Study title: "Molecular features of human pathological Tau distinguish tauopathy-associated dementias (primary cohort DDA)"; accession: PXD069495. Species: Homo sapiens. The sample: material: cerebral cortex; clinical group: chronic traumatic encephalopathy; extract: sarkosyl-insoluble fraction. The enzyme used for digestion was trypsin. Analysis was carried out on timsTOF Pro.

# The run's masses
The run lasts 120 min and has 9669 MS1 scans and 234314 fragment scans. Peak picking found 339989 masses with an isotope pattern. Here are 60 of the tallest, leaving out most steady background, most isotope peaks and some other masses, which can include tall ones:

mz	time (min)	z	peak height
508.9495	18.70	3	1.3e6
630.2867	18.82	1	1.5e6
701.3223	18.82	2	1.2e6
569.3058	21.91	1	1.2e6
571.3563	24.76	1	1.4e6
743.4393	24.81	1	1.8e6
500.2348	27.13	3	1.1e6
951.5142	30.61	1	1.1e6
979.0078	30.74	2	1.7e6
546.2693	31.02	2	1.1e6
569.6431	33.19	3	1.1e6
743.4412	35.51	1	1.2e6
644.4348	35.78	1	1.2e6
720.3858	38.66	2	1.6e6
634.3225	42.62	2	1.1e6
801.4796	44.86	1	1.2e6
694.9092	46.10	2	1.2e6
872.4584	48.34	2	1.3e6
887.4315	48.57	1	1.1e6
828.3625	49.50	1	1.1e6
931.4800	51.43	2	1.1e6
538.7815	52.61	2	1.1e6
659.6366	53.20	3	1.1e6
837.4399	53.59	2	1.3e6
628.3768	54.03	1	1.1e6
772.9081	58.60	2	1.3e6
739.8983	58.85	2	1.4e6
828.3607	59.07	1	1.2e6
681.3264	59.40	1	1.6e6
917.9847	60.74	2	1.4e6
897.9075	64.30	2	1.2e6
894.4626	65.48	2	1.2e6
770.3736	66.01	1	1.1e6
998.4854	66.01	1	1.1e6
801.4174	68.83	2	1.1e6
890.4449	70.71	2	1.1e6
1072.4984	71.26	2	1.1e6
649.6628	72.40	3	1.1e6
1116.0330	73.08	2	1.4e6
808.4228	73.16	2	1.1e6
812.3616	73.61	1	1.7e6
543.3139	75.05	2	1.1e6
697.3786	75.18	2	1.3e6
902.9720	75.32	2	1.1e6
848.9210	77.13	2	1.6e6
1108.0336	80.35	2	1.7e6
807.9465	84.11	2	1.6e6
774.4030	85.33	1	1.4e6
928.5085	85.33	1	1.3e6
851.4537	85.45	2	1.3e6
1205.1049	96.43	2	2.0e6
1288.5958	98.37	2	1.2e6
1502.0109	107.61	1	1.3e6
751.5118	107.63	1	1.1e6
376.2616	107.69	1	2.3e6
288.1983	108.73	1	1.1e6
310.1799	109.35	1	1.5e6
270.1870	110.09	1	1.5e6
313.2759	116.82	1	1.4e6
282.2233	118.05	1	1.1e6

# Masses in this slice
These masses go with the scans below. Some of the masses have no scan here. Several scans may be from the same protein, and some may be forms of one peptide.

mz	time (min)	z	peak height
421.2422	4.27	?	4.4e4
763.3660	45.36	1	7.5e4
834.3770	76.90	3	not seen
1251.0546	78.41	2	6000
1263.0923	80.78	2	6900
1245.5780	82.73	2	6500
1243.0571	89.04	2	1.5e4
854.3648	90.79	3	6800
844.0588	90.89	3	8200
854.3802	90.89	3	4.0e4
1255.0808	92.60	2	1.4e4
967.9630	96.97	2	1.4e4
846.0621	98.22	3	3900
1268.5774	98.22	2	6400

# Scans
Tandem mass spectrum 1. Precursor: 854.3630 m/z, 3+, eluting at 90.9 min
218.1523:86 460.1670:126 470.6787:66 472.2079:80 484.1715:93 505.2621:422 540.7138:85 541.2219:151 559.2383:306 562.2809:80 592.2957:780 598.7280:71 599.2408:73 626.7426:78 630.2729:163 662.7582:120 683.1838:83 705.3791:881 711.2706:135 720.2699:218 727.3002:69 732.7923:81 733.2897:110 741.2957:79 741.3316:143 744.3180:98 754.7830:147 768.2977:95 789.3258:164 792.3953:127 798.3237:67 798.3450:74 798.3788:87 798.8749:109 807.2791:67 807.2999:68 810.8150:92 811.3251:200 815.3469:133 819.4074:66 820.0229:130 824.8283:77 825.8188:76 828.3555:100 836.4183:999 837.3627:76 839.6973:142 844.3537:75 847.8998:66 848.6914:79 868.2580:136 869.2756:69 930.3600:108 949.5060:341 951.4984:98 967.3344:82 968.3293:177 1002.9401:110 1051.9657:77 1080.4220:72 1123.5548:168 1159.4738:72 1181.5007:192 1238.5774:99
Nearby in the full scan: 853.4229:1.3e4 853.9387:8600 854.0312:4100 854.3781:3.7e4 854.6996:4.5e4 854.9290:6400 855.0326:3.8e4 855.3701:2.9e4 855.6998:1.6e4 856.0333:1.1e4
Peptide call: no reliable match

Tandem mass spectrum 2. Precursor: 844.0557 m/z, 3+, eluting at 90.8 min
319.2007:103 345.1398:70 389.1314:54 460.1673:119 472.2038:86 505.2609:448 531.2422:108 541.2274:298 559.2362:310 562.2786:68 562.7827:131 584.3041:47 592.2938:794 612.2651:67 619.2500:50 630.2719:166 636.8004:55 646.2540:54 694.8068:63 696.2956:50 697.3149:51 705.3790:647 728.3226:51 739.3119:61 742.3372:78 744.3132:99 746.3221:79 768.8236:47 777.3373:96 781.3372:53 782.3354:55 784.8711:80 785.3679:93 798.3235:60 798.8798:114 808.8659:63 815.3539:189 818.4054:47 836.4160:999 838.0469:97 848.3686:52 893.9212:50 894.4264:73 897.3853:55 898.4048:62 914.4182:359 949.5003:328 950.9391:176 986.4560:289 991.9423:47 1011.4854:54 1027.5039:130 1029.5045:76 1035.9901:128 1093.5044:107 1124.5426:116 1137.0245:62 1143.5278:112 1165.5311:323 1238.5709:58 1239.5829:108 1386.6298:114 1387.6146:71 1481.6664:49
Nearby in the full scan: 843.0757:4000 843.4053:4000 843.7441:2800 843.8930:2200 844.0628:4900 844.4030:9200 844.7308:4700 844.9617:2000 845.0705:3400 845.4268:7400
Peptide call: AEGSDVANAVLDGADC[Propionamide]IMLSGETAK and a sodium ion in place of a proton (+21.982 Da), position not fixed by the fragments (0.90)
What each peak is: y3 = 319.2007 | y5 = 505.2609 | y6 = 592.2938 | y7 = 705.3790 | y8 = 836.4160 | y9 = 949.5003 | y10^2 = 562.2786 | y13^2 = 694.8068 | y15^2 = 808.8659 | y17^2 = 893.9212 | y18^2 = 950.9391 | y19^2 = 986.4560 | y20^2 = 1035.9901 | y21^2 = 1093.5044 | y22^2 = 1137.0245 | y23^2 = 1165.5311 | b4 = 345.1398 | b5 = 460.1673 | b6 = 559.2362 | b7 = 630.2719 | b8 = 744.3132 | b9 = 815.3539 | b10 = 914.4182 | b11 = 1027.5039 | y8-18 = 818.4054 | b6-18 = 541.2274 | b7-18 = 612.2651 | b9-17 = 798.3235 | b10-17 = 897.3853 | a6 = 531.2422 | precursor-18^3 = 838.0469 | internal EGSD = 389.1314 | y17^2+i = 894.4264

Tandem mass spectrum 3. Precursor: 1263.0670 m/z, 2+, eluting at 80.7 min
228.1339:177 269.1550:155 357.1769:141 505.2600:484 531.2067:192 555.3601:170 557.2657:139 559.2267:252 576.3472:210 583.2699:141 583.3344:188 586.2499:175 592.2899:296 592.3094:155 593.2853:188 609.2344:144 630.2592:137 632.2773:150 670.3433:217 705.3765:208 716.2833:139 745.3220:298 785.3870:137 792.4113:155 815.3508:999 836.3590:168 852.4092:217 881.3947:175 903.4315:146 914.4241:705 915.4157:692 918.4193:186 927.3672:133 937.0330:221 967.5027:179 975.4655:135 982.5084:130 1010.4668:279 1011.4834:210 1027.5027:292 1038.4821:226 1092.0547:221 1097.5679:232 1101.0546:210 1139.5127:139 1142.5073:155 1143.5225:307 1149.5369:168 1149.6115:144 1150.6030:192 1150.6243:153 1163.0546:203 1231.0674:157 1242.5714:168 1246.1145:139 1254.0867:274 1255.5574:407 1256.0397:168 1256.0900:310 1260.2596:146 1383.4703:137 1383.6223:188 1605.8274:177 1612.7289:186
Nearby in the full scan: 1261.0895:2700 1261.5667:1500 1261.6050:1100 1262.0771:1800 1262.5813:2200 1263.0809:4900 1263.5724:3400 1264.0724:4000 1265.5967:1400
Peptide call: no reliable match

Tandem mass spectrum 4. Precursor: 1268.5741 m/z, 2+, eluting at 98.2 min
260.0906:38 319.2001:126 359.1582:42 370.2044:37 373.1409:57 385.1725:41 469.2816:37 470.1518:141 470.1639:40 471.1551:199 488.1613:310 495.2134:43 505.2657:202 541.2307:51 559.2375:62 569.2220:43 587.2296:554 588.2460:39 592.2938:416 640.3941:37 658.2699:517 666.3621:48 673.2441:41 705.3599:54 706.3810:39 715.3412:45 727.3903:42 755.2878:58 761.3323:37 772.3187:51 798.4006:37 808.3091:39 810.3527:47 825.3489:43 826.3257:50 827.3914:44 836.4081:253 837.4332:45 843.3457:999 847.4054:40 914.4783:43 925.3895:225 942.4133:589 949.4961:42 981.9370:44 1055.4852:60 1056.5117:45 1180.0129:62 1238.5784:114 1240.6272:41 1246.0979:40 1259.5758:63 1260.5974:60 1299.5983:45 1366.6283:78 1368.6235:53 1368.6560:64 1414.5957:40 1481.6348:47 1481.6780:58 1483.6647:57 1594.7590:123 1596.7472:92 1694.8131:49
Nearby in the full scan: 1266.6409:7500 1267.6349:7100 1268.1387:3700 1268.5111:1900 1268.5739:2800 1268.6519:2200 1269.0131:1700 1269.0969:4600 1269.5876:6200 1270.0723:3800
Compared with scan 2, this peptide measures about 5.99 Da heavier. Shared peaks include that scan's y3, y5, y6, y8 and y9.
Peptide call: [Formyl]-AEGSDVANAVLDGADC[Propionamide]IMLSGETAK (0.85); or anything else (0.15)
What each peak is: y3 = 319.2001 | y5 = 505.2657 | y6 = 592.2938 | y8 = 836.4081 | y9 = 949.4961 | y11 = 1238.5784 | y13 = 1366.6283 | y14 = 1481.6780 | y15 = 1594.7590 | y16^2 = 847.4054 | b4 = 373.1409 | b5 = 488.1613 | b6 = 587.2296 | b7 = 658.2699 | b8 = 772.3187 | b9 = 843.3457 | b10 = 942.4133 | b11 = 1055.4852 | b5-18 = 470.1518 | b6-18 = 569.2220 | b8-17 = 755.2878 | b9-18 = 825.3489 | b9-17 = 826.3257 | b10-17 = 925.3895 | a6 = 559.2375 | precursor-18^2 = 1259.5758 | internal GSDV = 359.1582

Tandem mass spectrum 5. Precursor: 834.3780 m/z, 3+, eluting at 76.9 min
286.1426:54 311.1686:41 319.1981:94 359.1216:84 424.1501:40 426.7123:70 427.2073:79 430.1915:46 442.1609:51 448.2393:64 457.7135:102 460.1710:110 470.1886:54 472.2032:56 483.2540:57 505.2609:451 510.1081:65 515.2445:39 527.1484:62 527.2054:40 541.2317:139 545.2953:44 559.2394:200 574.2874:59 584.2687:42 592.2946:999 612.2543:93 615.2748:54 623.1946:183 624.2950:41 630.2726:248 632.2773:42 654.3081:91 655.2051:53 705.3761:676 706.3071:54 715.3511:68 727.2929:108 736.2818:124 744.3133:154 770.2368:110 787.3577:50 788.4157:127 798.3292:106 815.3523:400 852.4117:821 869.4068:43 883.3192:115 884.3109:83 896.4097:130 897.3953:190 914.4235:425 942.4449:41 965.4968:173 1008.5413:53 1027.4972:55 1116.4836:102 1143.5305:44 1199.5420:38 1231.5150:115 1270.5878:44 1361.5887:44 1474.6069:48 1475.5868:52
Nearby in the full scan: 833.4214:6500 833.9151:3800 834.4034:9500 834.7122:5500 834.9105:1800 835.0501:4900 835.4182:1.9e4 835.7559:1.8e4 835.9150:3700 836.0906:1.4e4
Compared with scan 2, this peptide measures about 29.03 Da lighter. Recurring here: that scan's b8, b9, b10, b11, y3, y5, y6 and y7.
Peptide call: AEGSDVANAVLDGADC[Trioxidation]IM[Oxidation]LSGETAK (0.90)
What each peak is: y3 = 319.1981 | y4 = 448.2393 | y5 = 505.2609 | y6 = 592.2946 | y7 = 705.3761 | y8 = 852.4117 | y8^2 = 426.7123 | y9 = 965.4968 | y9^2 = 483.2540 | y10 = 1116.4836 | y11 = 1231.5150 | y14 = 1474.6069 | b5 = 460.1710 | b6 = 559.2394 | b7 = 630.2726 | b8 = 744.3133 | b9 = 815.3523 | b10 = 914.4235 | b11 = 1027.4972 | b13 = 1199.5420 | b14 = 1270.5878 | y6-18 = 574.2874 | y8-64 = 788.4157 | b5-18 = 442.1609 | b6-18 = 541.2317 | b7-18 = 612.2543 | b8-17 = 727.2929 | b9-17 = 798.3292 | b10-18 = 896.4097 | b10-17 = 897.3953 | a9 = 787.3577 | internal DGAD = 359.1216 | internal DC[Trioxidation]IM[Oxidation] = 527.1484

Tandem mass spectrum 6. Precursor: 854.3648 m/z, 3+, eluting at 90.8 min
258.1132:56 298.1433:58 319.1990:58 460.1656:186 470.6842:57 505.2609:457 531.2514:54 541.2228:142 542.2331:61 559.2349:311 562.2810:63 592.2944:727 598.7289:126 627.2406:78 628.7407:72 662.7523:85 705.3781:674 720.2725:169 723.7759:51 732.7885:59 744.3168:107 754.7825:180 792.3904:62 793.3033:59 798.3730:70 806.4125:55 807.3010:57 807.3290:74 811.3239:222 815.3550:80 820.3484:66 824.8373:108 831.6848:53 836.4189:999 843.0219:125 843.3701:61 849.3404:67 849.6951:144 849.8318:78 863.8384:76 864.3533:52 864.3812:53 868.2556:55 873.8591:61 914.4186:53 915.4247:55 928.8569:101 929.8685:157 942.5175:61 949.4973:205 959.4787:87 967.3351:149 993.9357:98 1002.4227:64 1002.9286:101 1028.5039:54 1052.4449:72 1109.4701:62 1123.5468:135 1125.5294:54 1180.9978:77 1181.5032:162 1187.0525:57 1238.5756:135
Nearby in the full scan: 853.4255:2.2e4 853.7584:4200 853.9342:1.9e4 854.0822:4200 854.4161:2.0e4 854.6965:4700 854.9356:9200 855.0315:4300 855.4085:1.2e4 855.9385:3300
Against scan 4, this peptide measures about 24.94 Da heavier. The peaks in common include that scan's y3, y5, y6, y8, y9 and y11.
Peptide call: AEGSDVANAVLDGADC[Propionamide]IMLSGETAK + an iron(III) ion in place of three protons (+52.911 Da) (site open) (0.90)
What each peak is: y3 = 319.1990 | y5 = 505.2609 | y6 = 592.2944 | y7 = 705.3781 | y8 = 836.4189 | y9 = 949.4973 | y10 = 1123.5468 | y10^2 = 562.2810 | y11 = 1238.5756 | y16^2 = 873.8591 | y23^2 = 1180.9978 | b5 = 460.1656 | b6 = 559.2349 | b8 = 744.3168 | b9 = 815.3550 | b10 = 914.4186 | b6-18 = 541.2228 | b10+i = 915.4247 | y23^2+i = 1181.5032

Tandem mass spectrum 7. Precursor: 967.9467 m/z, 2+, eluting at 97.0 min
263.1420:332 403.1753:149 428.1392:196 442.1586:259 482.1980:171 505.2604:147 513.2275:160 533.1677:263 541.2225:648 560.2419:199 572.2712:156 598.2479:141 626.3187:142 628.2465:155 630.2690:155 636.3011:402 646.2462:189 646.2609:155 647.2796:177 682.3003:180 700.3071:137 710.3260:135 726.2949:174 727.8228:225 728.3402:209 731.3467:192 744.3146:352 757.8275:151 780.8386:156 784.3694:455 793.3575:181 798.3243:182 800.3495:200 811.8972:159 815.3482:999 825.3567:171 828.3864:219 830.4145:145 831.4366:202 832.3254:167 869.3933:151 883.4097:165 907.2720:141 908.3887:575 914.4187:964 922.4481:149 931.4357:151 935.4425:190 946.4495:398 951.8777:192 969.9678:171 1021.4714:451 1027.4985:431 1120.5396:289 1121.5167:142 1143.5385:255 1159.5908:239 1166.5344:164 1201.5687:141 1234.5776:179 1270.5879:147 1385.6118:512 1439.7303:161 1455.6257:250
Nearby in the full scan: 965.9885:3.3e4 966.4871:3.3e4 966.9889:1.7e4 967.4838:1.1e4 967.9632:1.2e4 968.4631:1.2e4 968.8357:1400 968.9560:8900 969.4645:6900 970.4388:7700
Relative to scan 2, this peptide measures about 595.27 Da lighter. Shared peaks include scan 2's b7, b8, b9, b10 and b11.
Peptide call: AEGSDVANAVLDGADC[Propionamide]IML (0.99)
What each peak is: y2 = 263.1420 | y7 = 793.3575 | y8 = 908.3887 | y9 = 1021.4714 | y10 = 1120.5396 | b7 = 630.2690 | b8 = 744.3146 | b9 = 815.3482 | b10 = 914.4187 | b11 = 1027.4985 | b14 = 1270.5879 | b15 = 1385.6118 | y5-18 = 647.2796 | b5-18 = 442.1586 | b6-18 = 541.2225 | b8-18 = 726.2949 | b9-17 = 798.3243

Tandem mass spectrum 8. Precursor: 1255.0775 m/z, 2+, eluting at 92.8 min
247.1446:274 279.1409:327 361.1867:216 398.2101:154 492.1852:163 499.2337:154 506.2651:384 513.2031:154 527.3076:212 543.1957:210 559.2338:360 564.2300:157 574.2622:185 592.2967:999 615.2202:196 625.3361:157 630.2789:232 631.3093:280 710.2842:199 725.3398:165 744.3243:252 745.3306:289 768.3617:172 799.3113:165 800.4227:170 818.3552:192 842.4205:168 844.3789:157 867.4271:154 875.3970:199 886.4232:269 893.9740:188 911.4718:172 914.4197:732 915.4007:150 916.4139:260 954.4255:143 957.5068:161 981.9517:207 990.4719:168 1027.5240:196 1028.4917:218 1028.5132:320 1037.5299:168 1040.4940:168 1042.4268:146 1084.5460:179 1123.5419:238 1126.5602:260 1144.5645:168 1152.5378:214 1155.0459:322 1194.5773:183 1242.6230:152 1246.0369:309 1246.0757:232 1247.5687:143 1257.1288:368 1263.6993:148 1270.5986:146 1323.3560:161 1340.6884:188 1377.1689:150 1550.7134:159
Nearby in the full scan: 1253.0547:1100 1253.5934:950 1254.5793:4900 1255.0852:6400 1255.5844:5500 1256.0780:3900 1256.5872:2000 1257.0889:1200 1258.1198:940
Peptide call: none found

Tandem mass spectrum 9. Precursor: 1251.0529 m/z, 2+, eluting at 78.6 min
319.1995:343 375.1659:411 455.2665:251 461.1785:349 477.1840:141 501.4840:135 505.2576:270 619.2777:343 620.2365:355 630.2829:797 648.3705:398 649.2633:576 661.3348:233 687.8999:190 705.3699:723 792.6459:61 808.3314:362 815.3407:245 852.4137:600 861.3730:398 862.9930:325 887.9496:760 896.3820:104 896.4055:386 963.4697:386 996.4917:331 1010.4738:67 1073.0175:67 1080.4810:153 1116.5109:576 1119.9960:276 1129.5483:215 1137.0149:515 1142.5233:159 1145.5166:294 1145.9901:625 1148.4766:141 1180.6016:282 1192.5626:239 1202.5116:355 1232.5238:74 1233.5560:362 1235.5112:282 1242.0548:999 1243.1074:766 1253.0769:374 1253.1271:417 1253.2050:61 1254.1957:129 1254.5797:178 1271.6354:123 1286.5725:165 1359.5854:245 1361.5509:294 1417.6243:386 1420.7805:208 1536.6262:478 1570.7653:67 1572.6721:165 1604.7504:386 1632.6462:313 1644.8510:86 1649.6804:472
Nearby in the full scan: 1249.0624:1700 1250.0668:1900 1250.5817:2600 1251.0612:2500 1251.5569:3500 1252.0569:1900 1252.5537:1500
Peptide call: AEGSDVANAVLDGADC[Trioxidation]IM[Oxidation]LSGETAK (0.40); or anything else (0.60)
What each peak is: y3 = 319.1995 | y5 = 505.2576 | y7 = 705.3699 | y8 = 852.4137 | y10 = 1116.5109 | y13 = 1359.5854 | b7 = 630.2829 | b9 = 815.3407 | b12 = 1142.5233 | b16 = 1536.6262 | b17 = 1649.6804 | b10-18 = 896.4055 | b11-17 = 1010.4738 | b17-17 = 1632.6462 | precursor-18^2 = 1242.0548

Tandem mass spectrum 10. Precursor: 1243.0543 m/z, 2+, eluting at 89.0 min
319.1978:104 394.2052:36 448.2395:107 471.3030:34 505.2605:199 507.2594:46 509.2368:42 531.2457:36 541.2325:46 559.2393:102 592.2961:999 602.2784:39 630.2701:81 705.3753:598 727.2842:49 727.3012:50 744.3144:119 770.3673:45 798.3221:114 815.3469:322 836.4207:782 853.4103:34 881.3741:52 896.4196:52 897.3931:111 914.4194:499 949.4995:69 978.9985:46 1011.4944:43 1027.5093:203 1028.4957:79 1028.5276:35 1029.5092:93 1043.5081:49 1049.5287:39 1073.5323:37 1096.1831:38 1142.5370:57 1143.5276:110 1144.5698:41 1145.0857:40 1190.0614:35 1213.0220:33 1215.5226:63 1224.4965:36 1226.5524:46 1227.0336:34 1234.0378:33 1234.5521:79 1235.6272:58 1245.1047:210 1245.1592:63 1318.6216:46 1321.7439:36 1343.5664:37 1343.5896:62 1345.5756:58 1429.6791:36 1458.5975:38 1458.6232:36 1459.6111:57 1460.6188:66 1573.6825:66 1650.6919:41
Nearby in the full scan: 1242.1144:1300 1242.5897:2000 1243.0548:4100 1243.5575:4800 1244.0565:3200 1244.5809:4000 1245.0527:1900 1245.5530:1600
Compared with scan 5, this peptide measures about 16.02 Da lighter. Shared peaks include that scan's b9, b10, b11, y3, y4, y5, y6 and y7. Shifted by that mass: scan 5's y9 to 949.4995, y11 to 1215.5226, y14 to 1458.5975.
Peptide call: AEGSDVANAVLDGADC[Trioxidation]IMLSGETAK (0.90)
What each peak is: y3 = 319.1978 | y4 = 448.2395 | y5 = 505.2605 | y6 = 592.2961 | y7 = 705.3753 | y8 = 836.4207 | y9 = 949.4995 | y11 = 1215.5226 | y13 = 1343.5896 | y14 = 1458.5975 | b6 = 559.2393 | b7 = 630.2701 | b8 = 744.3144 | b9 = 815.3469 | b10 = 914.4194 | b11 = 1027.5093 | b12 = 1142.5370 | b6-18 = 541.2325 | b8-17 = 727.2842 | b9-17 = 798.3221 | b10-18 = 896.4196 | b10-17 = 897.3931 | a7 = 602.2784 | precursor-18^2 = 1234.0378 | precursor-17^2 = 1234.5521 | y14+i = 1459.6111 | y14+2i = 1460.6188

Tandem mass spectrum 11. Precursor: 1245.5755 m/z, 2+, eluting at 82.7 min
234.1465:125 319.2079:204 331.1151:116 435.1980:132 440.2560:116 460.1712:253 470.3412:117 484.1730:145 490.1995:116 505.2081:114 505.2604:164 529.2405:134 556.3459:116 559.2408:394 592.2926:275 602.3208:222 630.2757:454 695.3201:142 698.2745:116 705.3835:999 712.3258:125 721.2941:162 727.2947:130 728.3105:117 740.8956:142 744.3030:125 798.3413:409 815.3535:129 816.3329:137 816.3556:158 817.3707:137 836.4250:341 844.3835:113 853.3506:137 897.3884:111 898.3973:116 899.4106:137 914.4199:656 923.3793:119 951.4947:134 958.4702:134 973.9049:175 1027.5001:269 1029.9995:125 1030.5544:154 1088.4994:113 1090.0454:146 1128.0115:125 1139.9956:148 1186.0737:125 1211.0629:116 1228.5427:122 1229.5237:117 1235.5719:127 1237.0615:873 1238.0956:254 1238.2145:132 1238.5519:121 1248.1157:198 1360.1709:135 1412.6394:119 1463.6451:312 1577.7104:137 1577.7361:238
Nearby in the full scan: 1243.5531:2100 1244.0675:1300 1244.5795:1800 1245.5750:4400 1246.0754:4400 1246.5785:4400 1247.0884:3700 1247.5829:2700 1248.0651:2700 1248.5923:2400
Peptide call: AEGSDVANAVLD[Dehydrated]GADC[Propionamide]IMLSGETAK (0.45); or AEGSDVANAVLDGAD[Dehydrated]C[Propionamide]IMLSGETAK (0.40); or anything else (0.15)
What each peak is, assuming the first: y5 = 505.2604 | y6 = 592.2926 | y7 = 705.3835 | y8 = 836.4250 | y11 = 1238.5519 | y14 = 1463.6451 | b5 = 460.1712 | b6 = 559.2408 | b7 = 630.2757 | b8 = 744.3030 | b9 = 815.3535 | b10 = 914.4199 | b11 = 1027.5001 | b8-17 = 727.2947 | b9-17 = 798.3413 | b10-17 = 897.3884 | b14-17 = 1235.5719 | precursor-17^2 = 1237.0615 | b10-17+i = 898.3973

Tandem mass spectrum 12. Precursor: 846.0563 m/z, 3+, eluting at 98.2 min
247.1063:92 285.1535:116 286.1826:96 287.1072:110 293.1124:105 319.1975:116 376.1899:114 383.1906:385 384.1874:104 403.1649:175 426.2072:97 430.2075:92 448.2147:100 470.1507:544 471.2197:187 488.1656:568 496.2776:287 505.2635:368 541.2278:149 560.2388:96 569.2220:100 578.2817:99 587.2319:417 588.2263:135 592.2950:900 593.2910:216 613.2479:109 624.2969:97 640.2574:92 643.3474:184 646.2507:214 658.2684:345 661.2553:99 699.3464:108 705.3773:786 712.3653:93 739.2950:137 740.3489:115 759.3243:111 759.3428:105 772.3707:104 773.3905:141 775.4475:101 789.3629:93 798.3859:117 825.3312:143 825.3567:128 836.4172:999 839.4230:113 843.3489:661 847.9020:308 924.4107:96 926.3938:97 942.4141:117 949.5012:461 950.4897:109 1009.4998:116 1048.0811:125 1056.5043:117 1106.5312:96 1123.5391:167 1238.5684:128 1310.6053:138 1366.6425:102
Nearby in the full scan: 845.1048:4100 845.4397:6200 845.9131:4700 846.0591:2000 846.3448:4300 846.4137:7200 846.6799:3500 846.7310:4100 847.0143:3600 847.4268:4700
Same neutral mass as scan 4, in a different charge state and at about the same time. The peaks in common include scan 4's b10, y3, y5, y6, y8, y9, y11 and y13.
Peptide call: [Formyl]-AEGSDVANAVLDGADC[Propionamide]IMLSGETAK (0.85); or anything else (0.15)
What each peak is: y3 = 319.1975 | y5 = 505.2635 | y6 = 592.2950 | y7 = 705.3773 | y8 = 836.4172 | y9 = 949.5012 | y10 = 1123.5391 | y11 = 1238.5684 | y13 = 1366.6425 | b5 = 488.1656 | b6 = 587.2319 | b7 = 658.2684 | b9 = 843.3489 | b10 = 942.4141 | y10-17 = 1106.5312 | y15-17^2 = 789.3629 | b5-18 = 470.1507 | b6-18 = 569.2220 | b7-18 = 640.2574 | b9-18 = 825.3312 | b10-18 = 924.4107 | internal VAN = 285.1535 | internal DC[Propionamide]I = 403.1649

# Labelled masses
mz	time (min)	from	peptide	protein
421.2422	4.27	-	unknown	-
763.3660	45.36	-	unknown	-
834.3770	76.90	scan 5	AEGSDVANAVLDGADC[Trioxidation]IM[Oxidation]LSGETAK	PKM
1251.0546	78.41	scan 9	AEGSDVANAVLDGADC[Trioxidation]IM[Oxidation]LSGETAK (only a guess)	PKM, if the peptide is right
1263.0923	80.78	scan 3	unknown	-
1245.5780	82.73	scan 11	AEGSDVANAVLD[Dehydrated]GADC[Propionamide]IMLSGETAK (site uncertain)	PKM
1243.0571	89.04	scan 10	AEGSDVANAVLDGADC[Trioxidation]IMLSGETAK	PKM
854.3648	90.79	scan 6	AEGSDVANAVLDGADC[Propionamide]IMLSGETAK plus an iron(III) ion in place of three protons (+52.911 Da), site not determined	PKM
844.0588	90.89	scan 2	AEGSDVANAVLDGADC[Propionamide]IMLSGETAK and a sodium ion in place of a proton (+21.982 Da), position not fixed by the fragments	PKM
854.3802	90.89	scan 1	unknown	-
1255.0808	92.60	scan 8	unknown	-
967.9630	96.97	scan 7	AEGSDVANAVLDGADC[Propionamide]IML	PKM
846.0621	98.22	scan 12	[Formyl]-AEGSDVANAVLDGADC[Propionamide]IMLSGETAK	PKM
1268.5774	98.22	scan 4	[Formyl]-AEGSDVANAVLDGADC[Propionamide]IMLSGETAK	PKM

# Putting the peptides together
- Scans 2, 4, 5, 6, 7, 10, 11 and 12: 2 peptides of Pyruvate kinase PKM (PKM, P14618). These scans cover residues 343-367 of its 531 residues. Scan 9 may belong here too.